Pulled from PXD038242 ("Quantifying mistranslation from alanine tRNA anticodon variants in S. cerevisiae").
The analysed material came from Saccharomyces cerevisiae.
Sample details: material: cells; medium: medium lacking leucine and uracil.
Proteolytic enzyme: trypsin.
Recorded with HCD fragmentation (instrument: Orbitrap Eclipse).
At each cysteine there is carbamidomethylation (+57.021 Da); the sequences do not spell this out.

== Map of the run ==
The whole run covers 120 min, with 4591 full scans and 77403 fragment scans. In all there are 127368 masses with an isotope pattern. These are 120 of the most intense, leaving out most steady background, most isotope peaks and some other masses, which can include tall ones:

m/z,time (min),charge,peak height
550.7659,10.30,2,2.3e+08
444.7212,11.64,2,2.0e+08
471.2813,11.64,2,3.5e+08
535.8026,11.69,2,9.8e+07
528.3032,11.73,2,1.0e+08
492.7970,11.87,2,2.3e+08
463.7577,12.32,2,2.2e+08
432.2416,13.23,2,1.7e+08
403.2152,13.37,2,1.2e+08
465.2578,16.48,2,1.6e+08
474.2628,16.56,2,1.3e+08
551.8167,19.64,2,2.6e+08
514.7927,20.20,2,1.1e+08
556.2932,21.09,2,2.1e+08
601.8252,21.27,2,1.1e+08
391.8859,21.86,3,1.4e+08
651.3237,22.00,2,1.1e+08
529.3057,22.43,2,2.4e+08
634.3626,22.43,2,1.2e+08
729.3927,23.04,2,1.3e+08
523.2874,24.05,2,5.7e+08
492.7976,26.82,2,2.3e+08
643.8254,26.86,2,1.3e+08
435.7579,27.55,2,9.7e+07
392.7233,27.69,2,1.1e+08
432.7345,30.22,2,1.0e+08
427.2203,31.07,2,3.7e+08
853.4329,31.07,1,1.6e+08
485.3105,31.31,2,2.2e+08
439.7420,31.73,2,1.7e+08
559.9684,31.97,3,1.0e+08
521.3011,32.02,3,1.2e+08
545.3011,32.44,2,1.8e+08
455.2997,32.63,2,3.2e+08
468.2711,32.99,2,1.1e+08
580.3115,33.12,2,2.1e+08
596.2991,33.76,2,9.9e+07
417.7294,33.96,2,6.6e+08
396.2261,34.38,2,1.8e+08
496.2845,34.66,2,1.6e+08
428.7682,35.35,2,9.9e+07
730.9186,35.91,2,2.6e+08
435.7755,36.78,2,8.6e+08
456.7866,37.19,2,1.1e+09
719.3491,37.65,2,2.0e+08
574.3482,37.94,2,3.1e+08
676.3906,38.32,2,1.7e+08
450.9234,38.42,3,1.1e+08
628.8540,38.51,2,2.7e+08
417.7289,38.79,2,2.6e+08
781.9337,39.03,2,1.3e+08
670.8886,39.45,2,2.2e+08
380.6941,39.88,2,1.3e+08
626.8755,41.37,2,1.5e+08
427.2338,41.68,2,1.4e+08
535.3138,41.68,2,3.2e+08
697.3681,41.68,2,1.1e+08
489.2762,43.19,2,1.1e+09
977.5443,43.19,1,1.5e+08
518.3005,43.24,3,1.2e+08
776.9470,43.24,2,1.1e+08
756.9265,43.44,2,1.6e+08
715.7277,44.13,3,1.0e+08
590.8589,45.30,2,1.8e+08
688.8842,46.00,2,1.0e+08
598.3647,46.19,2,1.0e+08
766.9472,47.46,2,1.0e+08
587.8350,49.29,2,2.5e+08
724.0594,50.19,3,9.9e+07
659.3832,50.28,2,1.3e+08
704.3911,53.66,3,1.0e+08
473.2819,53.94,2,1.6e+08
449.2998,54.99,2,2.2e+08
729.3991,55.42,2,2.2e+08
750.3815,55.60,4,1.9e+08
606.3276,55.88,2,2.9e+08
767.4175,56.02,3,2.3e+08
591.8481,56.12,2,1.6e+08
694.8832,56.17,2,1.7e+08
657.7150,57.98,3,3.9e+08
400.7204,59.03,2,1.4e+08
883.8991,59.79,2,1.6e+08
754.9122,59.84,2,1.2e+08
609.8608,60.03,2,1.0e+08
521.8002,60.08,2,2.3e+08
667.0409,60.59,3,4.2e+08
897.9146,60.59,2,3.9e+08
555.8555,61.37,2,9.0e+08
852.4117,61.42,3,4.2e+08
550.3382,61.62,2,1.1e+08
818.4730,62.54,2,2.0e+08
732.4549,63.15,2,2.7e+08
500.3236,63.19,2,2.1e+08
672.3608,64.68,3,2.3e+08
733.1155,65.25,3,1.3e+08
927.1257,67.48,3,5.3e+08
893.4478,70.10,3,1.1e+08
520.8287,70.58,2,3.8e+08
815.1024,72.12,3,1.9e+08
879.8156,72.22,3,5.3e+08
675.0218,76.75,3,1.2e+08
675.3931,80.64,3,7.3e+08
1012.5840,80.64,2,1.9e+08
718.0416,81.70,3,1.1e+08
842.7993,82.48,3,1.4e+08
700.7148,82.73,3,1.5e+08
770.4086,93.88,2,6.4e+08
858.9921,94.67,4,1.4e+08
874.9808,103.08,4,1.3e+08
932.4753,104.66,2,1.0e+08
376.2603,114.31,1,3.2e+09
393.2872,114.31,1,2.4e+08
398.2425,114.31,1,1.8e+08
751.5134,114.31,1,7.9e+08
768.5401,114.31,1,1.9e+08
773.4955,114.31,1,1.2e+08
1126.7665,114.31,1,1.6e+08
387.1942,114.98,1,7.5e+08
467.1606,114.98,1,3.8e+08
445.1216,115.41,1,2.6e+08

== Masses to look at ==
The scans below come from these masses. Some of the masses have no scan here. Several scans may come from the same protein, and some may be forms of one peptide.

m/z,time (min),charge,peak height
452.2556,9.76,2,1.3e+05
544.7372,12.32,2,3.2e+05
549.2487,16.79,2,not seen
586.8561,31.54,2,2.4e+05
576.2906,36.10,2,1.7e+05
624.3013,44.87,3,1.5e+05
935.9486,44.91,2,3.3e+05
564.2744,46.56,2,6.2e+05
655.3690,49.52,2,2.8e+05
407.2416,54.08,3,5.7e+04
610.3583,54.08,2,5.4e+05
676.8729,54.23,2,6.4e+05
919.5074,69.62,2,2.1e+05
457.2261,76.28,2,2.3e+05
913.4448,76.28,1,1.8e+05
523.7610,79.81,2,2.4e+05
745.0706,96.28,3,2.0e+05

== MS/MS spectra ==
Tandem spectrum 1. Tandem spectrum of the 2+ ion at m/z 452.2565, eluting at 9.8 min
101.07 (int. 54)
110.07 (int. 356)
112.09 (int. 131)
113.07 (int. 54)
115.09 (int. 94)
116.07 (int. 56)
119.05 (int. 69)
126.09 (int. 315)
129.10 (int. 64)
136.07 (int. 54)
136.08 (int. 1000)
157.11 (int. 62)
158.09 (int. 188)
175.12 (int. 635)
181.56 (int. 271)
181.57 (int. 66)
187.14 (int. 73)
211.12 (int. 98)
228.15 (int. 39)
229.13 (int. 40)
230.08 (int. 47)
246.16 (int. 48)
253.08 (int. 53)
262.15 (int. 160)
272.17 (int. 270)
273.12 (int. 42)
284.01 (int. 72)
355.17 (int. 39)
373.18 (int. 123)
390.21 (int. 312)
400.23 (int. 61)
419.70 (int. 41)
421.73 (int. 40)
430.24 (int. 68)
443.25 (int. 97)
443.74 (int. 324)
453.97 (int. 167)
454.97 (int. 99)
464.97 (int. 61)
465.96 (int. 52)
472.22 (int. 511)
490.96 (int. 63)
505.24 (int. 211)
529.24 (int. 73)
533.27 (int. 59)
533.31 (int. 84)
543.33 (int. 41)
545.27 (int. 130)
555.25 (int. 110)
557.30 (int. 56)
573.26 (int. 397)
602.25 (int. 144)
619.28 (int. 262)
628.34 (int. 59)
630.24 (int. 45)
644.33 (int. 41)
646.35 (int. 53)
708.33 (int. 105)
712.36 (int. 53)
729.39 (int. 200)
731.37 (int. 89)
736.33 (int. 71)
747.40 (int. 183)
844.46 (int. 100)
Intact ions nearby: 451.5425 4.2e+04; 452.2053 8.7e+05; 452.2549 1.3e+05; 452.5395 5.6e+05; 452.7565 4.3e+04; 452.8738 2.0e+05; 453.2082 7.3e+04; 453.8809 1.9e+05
Possible peptides:
  RTITAADR	0.85
  anything else	0.15
Peak labels: Imm-R-NH3 112.09 | y1-H2O+ 157.11 | y1-NH3+ 158.09 | y1+ 175.12 | y2-NH3+ 273.12 | prec-H2O++ 443.25 | prec-NH3++ 443.74 | y5+ 533.27 | b5+ 543.33 | y6-H2O+ 628.34 | y6+ 646.35 | b7-NH3+ 712.36 | b7+ 729.39 | y7+ 747.40

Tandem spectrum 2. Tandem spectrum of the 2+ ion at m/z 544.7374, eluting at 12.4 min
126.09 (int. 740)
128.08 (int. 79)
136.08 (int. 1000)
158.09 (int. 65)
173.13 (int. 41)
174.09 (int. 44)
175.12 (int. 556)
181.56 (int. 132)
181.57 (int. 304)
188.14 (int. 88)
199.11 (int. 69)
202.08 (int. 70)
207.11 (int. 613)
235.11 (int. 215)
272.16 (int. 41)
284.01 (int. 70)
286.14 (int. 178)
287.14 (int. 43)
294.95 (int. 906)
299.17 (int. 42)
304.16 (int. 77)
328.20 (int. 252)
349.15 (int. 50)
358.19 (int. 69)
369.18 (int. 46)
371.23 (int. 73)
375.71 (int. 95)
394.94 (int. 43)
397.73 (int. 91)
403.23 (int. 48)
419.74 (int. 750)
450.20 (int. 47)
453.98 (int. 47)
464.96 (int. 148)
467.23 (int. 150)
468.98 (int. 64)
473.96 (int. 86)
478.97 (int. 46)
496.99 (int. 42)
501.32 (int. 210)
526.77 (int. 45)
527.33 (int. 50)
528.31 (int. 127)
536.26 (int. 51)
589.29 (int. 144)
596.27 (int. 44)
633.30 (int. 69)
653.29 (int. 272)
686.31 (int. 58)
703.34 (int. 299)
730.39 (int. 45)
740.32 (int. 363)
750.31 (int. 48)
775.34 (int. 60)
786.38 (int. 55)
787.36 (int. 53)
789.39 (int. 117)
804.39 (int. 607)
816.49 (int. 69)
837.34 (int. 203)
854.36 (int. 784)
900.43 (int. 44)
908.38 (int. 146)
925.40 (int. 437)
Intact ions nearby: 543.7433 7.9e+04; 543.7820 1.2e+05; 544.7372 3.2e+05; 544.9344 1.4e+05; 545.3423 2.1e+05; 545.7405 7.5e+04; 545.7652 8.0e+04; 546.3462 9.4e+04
Possible peptides:
  YANSGEYER	0.99
Peak labels: Imm-Y 136.08 | y1-NH3+ 158.09 | int NS-CO 174.09 | y1+ 175.12 | int NS 202.08 | a2+ 207.11 | b2+ 235.11 | y2-NH3+ 287.14 | y2+ 304.16 | b3+ 349.15 | y3-NH3+ 450.20 | y3+ 467.23 | y4+ 596.27 | y5+ 653.29 | y6+ 740.32 | y7-NH3+ 837.34 | y7+ 854.36 | y8-NH3+ 908.38 | y8+ 925.40

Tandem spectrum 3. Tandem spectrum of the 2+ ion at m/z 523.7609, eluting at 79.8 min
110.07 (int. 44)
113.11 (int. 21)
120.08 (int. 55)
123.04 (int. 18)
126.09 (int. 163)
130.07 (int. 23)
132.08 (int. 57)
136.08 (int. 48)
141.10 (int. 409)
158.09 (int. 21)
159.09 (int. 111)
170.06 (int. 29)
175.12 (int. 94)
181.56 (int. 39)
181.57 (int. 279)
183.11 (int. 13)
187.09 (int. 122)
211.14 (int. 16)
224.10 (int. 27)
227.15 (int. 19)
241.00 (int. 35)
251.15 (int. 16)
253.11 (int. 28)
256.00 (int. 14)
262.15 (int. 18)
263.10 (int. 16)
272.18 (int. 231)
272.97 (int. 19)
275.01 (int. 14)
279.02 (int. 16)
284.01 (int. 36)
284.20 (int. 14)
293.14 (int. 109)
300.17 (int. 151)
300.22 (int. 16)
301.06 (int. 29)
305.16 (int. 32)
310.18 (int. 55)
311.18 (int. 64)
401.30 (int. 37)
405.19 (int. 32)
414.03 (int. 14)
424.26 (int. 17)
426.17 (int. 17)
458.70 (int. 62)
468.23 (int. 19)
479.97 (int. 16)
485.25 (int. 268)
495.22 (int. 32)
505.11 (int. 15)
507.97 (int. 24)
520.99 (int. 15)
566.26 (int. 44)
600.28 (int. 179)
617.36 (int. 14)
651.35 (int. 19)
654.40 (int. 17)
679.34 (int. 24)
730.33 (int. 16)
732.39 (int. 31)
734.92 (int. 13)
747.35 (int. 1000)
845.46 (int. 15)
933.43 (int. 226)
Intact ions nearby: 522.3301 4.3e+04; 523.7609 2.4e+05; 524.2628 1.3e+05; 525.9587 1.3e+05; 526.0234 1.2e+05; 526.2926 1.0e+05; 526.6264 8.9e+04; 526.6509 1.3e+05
Possible peptides:
  LWFDYFR	0.99
Peak labels: Imm-F 120.08 | Imm-Y 136.08 | y1-NH3+ 158.09 | Imm-W 159.09 | y1+ 175.12 | int FD 263.10 | a2+ 272.18 | b2+ 300.17 | y2-NH3+ 305.16 | int FDY 426.17 | y6-NH3++ 458.70 | y3-NH3+ 468.23 | y3+ 485.25 | y4+ 600.28 | y5-NH3+ 730.33 | y5+ 747.35 | y6+ 933.43

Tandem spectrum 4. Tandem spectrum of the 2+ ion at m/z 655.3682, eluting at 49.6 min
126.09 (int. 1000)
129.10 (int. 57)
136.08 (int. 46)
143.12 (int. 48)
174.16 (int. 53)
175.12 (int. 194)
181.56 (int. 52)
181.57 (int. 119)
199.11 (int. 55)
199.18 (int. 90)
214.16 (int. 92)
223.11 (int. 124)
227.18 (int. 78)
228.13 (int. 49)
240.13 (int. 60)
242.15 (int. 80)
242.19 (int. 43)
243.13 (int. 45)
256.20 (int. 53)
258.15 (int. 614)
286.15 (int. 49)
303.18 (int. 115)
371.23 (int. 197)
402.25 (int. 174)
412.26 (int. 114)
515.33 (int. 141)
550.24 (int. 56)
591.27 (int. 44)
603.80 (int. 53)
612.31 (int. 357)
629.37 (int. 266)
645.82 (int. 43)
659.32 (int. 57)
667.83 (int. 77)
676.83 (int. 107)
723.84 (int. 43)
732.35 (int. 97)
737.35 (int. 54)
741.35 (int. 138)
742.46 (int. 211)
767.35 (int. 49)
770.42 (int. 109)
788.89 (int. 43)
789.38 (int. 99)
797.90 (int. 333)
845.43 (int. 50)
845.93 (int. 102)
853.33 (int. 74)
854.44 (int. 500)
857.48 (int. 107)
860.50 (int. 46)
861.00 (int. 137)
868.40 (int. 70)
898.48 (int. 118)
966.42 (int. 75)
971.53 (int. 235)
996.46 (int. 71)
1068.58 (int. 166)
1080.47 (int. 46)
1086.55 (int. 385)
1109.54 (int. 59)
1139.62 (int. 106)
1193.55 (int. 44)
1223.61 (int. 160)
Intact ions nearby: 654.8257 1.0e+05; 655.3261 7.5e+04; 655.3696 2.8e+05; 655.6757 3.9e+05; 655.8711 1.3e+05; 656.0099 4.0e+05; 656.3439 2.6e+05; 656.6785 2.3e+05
Possible peptides: none found

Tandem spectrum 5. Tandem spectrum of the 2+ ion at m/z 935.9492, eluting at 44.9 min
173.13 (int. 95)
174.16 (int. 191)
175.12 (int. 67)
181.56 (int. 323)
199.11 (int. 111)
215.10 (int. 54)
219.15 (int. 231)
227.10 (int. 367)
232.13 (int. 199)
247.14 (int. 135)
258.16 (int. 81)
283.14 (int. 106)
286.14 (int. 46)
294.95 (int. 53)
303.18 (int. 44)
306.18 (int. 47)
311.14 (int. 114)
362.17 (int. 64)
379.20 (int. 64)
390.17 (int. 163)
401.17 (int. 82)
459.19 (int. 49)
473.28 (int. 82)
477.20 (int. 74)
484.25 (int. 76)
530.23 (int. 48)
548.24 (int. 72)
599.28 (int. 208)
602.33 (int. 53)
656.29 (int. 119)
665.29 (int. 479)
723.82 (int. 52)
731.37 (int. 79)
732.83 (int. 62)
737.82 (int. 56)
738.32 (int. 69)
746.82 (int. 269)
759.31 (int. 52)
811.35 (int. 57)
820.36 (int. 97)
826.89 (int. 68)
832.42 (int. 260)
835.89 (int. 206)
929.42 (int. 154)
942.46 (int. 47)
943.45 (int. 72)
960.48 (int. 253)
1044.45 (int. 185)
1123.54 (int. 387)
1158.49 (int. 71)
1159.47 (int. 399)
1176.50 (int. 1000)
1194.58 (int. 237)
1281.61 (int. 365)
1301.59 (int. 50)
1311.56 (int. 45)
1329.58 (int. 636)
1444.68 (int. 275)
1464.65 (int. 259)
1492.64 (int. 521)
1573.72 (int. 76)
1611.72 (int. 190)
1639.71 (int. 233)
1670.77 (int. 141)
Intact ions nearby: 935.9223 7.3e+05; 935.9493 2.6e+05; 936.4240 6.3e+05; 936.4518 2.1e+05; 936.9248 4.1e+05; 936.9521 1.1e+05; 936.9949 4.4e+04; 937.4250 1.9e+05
Possible peptides:
  SLPEYSAYQTEEGIQR	0.99
Peak labels: a2+ 173.13 | y1+ 175.12 | y2+ 303.18 | int PEY 390.17 | y4+ 473.28 | int PEYS 477.20 | int PEYSA 548.24 | y5+ 602.33 | y6+ 731.37 | y14-H2O++ 826.89 | y7+ 832.42 | y14++ 835.89 | y8-H2O+ 942.46 | y8-NH3+ 943.45 | y8+ 960.48 | y9+ 1123.54 | y10+ 1194.58 | y11+ 1281.61 | y12+ 1444.68 | y13+ 1573.72 | y14+ 1670.77

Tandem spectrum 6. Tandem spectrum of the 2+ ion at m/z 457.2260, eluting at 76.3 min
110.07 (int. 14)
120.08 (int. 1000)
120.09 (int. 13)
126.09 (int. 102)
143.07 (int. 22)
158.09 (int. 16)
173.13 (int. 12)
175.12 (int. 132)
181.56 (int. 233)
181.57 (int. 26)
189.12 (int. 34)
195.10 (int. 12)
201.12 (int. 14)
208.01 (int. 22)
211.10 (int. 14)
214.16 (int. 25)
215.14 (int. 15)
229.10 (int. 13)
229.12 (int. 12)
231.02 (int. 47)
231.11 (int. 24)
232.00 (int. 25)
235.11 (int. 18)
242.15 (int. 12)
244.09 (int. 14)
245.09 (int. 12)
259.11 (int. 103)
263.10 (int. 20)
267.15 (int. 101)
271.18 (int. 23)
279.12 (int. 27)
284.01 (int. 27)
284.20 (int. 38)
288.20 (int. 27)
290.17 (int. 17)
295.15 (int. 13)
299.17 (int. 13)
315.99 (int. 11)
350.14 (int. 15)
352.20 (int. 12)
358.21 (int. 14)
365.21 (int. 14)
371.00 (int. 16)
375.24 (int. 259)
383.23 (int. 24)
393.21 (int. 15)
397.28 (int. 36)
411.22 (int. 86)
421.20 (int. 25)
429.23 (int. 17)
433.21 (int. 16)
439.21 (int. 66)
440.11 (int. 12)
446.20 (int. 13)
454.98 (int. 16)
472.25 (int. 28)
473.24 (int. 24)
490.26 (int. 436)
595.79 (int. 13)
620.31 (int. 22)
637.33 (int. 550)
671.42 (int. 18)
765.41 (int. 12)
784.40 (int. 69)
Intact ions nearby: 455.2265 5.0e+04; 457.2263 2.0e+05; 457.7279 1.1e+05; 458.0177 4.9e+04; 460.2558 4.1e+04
Possible peptides:
  [Acetyl]-SFFDSLR	0.99
Peak labels: Imm-F 120.08 | y1-NH3+ 158.09 | int SL-CO 173.13 | y1+ 175.12 | int SL 201.12 | int FD-CO 235.11 | b2-H2O+ 259.11 | int FD 263.10 | y2-NH3+ 271.18 | y2+ 288.20 | int FDS 350.14 | y3-NH3+ 358.21 | y3+ 375.24 | y4-H2O+ 472.25 | y4-NH3+ 473.24 | y4+ 490.26 | y5-NH3+ 620.31 | y5+ 637.33 | y6+ 784.40

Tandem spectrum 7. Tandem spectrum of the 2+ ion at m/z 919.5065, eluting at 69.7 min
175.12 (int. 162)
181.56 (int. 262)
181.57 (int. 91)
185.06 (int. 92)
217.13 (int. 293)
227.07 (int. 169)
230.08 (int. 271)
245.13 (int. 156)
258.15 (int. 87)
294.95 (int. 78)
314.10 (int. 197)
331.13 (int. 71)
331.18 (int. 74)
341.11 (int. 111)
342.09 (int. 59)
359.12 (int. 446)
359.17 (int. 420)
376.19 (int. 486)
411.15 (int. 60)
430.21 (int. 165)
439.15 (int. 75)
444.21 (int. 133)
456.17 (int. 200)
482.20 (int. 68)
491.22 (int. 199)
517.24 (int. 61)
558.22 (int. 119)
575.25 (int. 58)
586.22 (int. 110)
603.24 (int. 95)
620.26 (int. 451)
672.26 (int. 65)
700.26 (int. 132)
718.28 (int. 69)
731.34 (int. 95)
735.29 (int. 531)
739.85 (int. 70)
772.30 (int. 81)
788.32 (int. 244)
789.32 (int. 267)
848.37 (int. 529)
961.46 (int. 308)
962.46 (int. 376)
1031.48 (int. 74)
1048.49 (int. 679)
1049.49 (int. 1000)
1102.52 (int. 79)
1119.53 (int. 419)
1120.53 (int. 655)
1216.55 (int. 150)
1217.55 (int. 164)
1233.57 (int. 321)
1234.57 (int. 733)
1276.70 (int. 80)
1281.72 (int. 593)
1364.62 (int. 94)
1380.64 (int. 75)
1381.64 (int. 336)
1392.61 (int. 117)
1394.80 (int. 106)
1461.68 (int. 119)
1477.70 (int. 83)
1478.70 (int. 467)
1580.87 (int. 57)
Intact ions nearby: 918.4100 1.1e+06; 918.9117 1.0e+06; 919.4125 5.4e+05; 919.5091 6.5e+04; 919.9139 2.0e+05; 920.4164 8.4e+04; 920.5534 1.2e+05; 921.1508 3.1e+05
Possible peptides:
  K[Acetyl]SGELPLQEK[Acetyl]ENLLR	0.35
  anything else	0.65
Peak labels: y1+ 175.12 | b2+ 258.15 | b4+ 444.21 | y10+ 1281.72 | y11+ 1394.80 | y13+ 1580.87

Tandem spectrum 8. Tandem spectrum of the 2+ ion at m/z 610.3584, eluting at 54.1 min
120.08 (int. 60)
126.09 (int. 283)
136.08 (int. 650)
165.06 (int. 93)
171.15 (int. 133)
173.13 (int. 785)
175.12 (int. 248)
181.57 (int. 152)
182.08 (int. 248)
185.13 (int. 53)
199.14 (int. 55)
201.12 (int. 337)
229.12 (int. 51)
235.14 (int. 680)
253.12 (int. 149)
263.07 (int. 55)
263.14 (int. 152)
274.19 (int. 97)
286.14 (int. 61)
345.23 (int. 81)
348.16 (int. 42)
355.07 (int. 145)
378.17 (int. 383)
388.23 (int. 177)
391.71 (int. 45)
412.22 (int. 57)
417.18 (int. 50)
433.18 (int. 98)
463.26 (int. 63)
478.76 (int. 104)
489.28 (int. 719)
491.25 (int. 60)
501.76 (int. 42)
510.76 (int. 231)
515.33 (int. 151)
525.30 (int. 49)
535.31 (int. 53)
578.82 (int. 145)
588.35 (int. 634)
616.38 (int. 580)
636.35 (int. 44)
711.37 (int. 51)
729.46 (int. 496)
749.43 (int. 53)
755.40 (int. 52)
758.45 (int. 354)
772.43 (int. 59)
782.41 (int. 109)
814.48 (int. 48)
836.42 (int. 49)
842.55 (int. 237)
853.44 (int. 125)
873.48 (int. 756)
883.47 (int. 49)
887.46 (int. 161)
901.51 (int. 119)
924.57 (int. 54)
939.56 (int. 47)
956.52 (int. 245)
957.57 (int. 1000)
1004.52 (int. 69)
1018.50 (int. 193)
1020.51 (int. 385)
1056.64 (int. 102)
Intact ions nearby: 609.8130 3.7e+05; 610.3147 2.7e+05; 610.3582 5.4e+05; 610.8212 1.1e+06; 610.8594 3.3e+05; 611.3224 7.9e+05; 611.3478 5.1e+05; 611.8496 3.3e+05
Possible peptides:
  YVDLLTK[Acetyl]K[Acetyl]R	0.90
Peak labels: Imm-K(ac)-NH3 126.09 | Imm-Y 136.08 | y1+ 175.12 | a2+ 235.14 | b2+ 263.14 | y2+ 345.23 | b3+ 378.17 | a4+ 463.26 | b4+ 491.25 | y3+ 515.33 | y4+ 616.38 | y5+ 729.46 | y6+ 842.55 | y7-H2O+ 939.56 | y7+ 957.57 | y8+ 1056.64

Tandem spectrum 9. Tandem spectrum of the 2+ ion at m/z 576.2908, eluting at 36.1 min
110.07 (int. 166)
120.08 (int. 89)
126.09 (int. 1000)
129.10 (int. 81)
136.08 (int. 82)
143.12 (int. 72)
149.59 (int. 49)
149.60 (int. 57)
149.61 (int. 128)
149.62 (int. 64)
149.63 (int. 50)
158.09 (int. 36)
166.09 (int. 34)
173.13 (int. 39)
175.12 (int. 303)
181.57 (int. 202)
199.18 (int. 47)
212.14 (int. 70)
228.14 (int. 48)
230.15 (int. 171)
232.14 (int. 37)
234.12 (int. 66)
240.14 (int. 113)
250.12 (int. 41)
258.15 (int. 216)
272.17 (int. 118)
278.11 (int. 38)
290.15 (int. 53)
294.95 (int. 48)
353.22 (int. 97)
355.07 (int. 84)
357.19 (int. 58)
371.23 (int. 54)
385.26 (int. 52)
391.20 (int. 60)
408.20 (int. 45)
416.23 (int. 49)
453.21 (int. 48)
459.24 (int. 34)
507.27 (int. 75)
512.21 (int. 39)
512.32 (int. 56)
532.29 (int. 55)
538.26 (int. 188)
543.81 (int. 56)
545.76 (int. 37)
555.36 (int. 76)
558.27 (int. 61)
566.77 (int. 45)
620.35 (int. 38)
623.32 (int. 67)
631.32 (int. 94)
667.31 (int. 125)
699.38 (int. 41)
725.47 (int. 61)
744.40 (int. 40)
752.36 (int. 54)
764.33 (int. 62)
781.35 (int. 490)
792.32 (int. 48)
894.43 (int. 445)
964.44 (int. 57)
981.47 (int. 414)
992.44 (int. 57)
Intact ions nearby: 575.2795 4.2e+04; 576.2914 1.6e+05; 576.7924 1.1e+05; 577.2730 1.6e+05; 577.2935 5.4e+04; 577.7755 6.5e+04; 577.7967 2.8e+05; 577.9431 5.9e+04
Possible peptides:
  K[Acetyl]SINEFTDR	0.98
Peak labels: Imm-F 120.08 | Imm-K(ac)-NH3 126.09 | a1+ 143.12 | y1-NH3+ 158.09 | y1+ 175.12 | int IN 228.14 | a2+ 230.15 | b2-H2O+ 240.14 | b2+ 258.15 | y2+ 290.15 | b3-H2O+ 353.22 | b3+ 371.23 | y3+ 391.20 | y4+ 538.26 | y5+ 667.31 | y6-NH3+ 764.33 | y6+ 781.35 | y7+ 894.43 | y8-NH3+ 964.44 | y8+ 981.47

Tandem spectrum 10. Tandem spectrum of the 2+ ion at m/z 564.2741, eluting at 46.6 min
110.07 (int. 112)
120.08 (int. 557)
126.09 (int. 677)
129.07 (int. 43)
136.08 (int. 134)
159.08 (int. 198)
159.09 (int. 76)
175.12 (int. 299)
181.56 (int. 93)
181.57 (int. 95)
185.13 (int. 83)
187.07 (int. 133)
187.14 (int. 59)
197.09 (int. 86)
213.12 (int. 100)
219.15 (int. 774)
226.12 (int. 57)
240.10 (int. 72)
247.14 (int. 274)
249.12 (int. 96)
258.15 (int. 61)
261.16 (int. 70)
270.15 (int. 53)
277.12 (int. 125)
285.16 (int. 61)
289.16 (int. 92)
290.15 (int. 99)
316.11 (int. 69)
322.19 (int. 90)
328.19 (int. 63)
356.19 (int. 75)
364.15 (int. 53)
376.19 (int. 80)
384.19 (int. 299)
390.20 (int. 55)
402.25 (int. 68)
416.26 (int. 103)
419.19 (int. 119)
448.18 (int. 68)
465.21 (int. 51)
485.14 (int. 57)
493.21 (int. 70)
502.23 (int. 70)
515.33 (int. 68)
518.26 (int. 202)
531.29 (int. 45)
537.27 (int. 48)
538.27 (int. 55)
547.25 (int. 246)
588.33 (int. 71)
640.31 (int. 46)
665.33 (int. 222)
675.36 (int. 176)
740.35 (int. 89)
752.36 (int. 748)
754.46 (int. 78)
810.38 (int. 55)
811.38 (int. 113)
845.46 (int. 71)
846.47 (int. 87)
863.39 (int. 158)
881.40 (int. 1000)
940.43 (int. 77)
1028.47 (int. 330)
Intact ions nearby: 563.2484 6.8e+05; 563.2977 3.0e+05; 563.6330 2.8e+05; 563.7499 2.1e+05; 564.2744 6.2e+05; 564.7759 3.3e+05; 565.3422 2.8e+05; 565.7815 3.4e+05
Possible peptides:
  VFESFVEDR	0.99
Peak labels: Imm-F 120.08 | y1+ 175.12 | a2+ 219.15 | b2+ 247.14 | int FE-CO 249.12 | int FE 277.12 | y2+ 290.15 | int FES 364.15 | b3+ 376.19 | y3+ 419.19 | y4+ 518.26 | y5+ 665.33 | y6+ 752.36 | y7-H2O+ 863.39 | y7+ 881.40 | y8+ 1028.47

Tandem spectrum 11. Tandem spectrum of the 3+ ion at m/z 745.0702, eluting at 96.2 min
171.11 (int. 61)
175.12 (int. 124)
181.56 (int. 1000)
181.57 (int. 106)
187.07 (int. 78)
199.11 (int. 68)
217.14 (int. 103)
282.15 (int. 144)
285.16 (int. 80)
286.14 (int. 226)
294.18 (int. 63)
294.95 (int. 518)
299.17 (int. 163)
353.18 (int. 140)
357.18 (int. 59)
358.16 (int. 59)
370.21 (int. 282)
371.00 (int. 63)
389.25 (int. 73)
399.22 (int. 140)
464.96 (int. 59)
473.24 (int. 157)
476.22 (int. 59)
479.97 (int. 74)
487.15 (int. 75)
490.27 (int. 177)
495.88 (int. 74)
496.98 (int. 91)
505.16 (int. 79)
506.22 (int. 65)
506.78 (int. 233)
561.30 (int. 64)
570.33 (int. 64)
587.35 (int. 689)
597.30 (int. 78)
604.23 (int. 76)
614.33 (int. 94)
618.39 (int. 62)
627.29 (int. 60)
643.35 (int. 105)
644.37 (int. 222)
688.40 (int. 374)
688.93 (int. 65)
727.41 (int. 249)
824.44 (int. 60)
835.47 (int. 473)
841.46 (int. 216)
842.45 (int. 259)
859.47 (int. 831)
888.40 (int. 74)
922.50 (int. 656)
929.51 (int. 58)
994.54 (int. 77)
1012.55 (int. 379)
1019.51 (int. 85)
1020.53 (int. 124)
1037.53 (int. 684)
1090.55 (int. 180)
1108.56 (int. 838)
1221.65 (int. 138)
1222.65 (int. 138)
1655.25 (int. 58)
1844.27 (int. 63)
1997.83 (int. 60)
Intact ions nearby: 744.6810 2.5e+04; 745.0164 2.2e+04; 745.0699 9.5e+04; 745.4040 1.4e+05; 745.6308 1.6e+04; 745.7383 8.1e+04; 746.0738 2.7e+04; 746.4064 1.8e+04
Possible peptides:
  QK[Acetyl]APFLDK[Acetyl]LADSFTPTLTR	0.85
  anything else	0.15
Peak labels: int TP-CO 171.11 | y1+ 175.12 | int AD 187.07 | int TP 199.11 | b2-NH3+ 282.15 | int DK[Acetyl] 286.14 | y5++ 294.18 | b2+ 299.17 | b3-NH3+ 353.18 | b3+ 370.21 | y3+ 389.25 | int LDK[Acetyl] 399.22 | int PFLD 473.24 | b8++ 506.78 | y5-NH3+ 570.33 | y5+ 587.35 | b5-NH3+ 597.30 | b5+ 614.33 | int PFLDK[Acetyl] 643.35 | y6+ 688.40 | b6+ 727.41 | b7-H2O+ 824.44 | y7+ 835.47 | b7+ 842.45 | y8+ 922.50 | b8-H2O+ 994.54 | b8+ 1012.55 | y9-H2O+ 1019.51 | y9+ 1037.53 | y10-H2O+ 1090.55 | y10+ 1108.56 | y11+ 1221.65 | y11+ isotope 1222.65

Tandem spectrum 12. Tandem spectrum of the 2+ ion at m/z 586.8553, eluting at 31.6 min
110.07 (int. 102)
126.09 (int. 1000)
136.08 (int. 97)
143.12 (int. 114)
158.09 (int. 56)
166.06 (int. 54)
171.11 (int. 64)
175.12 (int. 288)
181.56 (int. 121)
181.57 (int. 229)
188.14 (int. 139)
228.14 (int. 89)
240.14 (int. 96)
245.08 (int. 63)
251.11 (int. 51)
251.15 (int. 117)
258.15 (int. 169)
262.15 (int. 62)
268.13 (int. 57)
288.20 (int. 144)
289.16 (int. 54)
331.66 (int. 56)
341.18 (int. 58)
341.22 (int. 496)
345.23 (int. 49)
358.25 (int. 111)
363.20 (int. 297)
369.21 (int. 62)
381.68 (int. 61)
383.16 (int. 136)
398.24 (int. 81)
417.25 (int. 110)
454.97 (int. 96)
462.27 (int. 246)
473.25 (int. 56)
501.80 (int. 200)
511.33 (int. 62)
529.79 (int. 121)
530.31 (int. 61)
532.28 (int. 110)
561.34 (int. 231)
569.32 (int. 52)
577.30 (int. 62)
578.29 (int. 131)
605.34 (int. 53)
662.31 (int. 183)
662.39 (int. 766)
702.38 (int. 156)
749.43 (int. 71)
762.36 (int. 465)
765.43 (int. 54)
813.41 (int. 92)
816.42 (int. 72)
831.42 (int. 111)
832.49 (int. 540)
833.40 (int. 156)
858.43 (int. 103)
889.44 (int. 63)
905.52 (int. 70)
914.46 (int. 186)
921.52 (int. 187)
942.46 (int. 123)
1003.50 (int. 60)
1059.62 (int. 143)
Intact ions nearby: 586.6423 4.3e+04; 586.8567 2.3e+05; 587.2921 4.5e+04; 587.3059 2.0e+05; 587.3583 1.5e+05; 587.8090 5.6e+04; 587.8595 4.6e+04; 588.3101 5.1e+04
Possible peptides:
  LGK[Acetyl]K[Acetyl]TVVTSR	0.90
Peak labels: Imm-K(ac)-NH3 126.09 | a2+ 143.12 | y1-NH3+ 158.09 | b2+ 171.11 | y1+ 175.12 | y2+ 262.15 | b3+ 341.22 | y3+ 363.20 | int GK[Acetyl]K[Acetyl] 398.24 | y4+ 462.27 | y8++ 501.80 | b4+ 511.33 | y9++ 530.31 | y5+ 561.34 | y6+ 662.39 | y7+ 832.49 | y9+ 1059.62

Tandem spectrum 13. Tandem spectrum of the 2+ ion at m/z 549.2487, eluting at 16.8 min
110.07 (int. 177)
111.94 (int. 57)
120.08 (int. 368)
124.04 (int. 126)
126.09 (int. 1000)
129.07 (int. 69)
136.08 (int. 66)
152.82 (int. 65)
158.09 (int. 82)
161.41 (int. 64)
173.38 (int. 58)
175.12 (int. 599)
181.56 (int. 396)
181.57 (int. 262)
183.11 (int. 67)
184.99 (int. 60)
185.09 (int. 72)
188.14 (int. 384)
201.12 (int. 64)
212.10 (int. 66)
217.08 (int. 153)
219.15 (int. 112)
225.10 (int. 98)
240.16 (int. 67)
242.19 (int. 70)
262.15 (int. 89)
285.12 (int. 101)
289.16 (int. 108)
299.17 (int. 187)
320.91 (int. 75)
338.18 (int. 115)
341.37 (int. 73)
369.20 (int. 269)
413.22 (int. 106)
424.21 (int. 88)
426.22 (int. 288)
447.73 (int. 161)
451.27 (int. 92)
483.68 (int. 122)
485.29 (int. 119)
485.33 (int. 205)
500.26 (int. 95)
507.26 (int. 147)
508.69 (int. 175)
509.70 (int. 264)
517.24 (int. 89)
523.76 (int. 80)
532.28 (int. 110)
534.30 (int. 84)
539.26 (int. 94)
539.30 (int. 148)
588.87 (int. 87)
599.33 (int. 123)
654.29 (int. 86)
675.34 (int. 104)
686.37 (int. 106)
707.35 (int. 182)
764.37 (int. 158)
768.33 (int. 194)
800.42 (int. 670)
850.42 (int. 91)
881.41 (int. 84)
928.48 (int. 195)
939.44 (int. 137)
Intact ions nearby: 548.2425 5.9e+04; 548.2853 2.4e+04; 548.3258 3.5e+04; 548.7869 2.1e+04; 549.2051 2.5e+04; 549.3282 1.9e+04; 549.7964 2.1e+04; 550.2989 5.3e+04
Possible peptides:
  TDLNDSNYR	0.90
Peak labels: Imm-Y 136.08 | y1-NH3+ 158.09 | y1+ 175.12 | b2+ 217.08 | y2+ 338.18 | y4+ 539.26 | y5+ 654.29 | y6+ 768.33 | y7+ 881.41

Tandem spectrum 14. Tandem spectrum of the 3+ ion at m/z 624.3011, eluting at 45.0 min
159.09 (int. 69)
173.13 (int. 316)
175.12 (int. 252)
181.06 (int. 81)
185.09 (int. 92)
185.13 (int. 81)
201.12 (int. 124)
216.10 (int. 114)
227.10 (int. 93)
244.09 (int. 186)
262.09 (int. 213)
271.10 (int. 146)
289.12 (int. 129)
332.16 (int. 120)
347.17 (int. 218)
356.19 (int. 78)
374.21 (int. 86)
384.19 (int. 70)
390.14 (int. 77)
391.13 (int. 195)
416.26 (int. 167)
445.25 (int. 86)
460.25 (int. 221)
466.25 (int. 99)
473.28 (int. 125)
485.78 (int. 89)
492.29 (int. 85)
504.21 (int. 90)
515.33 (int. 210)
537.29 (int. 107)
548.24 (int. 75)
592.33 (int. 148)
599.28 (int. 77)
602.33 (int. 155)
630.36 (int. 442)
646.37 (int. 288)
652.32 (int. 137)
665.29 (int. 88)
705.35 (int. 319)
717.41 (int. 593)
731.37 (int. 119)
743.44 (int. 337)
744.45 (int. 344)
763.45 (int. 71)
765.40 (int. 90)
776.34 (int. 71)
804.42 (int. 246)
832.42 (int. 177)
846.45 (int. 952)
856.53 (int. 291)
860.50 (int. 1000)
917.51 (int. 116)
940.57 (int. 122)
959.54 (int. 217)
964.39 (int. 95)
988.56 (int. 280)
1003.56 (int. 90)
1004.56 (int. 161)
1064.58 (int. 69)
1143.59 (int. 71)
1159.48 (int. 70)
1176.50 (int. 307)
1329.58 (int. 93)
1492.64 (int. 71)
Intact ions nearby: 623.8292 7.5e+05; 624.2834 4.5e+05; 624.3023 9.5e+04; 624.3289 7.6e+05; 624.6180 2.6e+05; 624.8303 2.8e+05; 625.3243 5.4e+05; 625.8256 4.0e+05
The same neutral mass as scan 5, at another charge and at about the same time. Shared peaks include that scan's y1+, y4+, y5+, y6+ and y7+.
Possible peptides:
  SLPEYSAYQTEEGIQR	0.90
Peak labels: a2+ 173.13 | y1+ 175.12 | b2+ 201.12 | y3+ 416.26 | y4+ 473.28 | y5+ 602.33 | y6+ 731.37 | y7+ 832.42

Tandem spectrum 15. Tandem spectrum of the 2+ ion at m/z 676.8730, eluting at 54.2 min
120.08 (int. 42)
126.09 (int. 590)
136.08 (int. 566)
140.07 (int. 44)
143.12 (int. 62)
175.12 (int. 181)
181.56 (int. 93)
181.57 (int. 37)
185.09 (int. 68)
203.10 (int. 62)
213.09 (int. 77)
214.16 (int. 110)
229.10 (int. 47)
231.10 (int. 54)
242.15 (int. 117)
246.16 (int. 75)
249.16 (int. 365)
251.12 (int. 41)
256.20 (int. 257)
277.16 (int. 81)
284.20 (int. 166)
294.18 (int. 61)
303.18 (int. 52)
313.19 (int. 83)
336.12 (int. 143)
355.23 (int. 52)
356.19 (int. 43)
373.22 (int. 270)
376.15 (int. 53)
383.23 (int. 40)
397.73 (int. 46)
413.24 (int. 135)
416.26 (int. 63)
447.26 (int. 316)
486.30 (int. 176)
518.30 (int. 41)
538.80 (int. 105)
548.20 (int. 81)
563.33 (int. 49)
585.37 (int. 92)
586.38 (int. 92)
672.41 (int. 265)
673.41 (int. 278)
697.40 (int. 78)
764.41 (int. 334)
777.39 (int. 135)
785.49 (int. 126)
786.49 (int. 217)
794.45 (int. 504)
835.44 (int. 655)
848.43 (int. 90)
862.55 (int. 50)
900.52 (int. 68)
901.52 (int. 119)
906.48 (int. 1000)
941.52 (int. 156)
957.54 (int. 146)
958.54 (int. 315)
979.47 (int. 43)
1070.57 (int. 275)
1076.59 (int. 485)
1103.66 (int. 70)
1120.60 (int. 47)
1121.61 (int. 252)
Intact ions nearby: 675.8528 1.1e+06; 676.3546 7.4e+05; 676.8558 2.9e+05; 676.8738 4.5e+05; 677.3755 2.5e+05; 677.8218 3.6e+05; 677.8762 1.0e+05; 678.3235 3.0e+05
Possible peptides:
  YLK[Acetyl]AASNFLQR	0.99
Peak labels: Imm-F 120.08 | Imm-K(ac)-NH3 126.09 | Imm-Y 136.08 | Imm-K(ac) 143.12 | y1+ 175.12 | a2+ 249.16 | b2+ 277.16 | y2+ 303.18 | int K[Acetyl]AA 313.19 | int LK[Acetyl]A 355.23 | y3+ 416.26 | b3+ 447.26 | b4+ 518.30 | y9++ 538.80 | y4+ 563.33 | y6+ 764.41 | y7+ 835.44 | y8+ 906.48 | y9+ 1076.59

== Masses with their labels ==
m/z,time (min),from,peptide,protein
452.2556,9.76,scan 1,RTITAADR,-
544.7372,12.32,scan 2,YANSGEYER,MDR1
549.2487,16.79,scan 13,TDLNDSNYR,HER1
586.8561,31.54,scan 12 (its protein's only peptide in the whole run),LGK[Acetyl]K[Acetyl]TVVTSR,DCC1 (rests on one peptide)
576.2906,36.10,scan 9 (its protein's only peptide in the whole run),K[Acetyl]SINEFTDR,PIP2 (rests on one peptide)
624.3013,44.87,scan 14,SLPEYSAYQTEEGIQR,MDR1
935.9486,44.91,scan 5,SLPEYSAYQTEEGIQR,MDR1
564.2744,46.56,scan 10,VFESFVEDR,MDR1
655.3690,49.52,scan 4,unassigned,-
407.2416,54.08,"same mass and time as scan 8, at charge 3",YVDLLTK[Acetyl]K[Acetyl]R,MDR1
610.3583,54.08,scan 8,YVDLLTK[Acetyl]K[Acetyl]R,MDR1
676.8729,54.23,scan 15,YLK[Acetyl]AASNFLQR,MDR1
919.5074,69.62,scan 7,K[Acetyl]SGELPLQEK[Acetyl]ENLLR (only a guess),"HER1, if the peptide is right"
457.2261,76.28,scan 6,[Acetyl]-SFFDSLR,MDR1
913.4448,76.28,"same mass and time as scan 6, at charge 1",[Acetyl]-SFFDSLR,MDR1
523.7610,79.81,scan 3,LWFDYFR,MDR1
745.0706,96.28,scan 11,QK[Acetyl]APFLDK[Acetyl]LADSFTPTLTR,MDR1

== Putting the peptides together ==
- Scans 2, 3, 5, 6, 8, 10, 11, 14 and 15: 8 peptides of GTPase-activating protein GYP2 (MDR1, P53258). These scans cover residues 2-27, 217-223, 265-273, 296-311, 377-385, 682-690 and 734-744 of its 950 residues.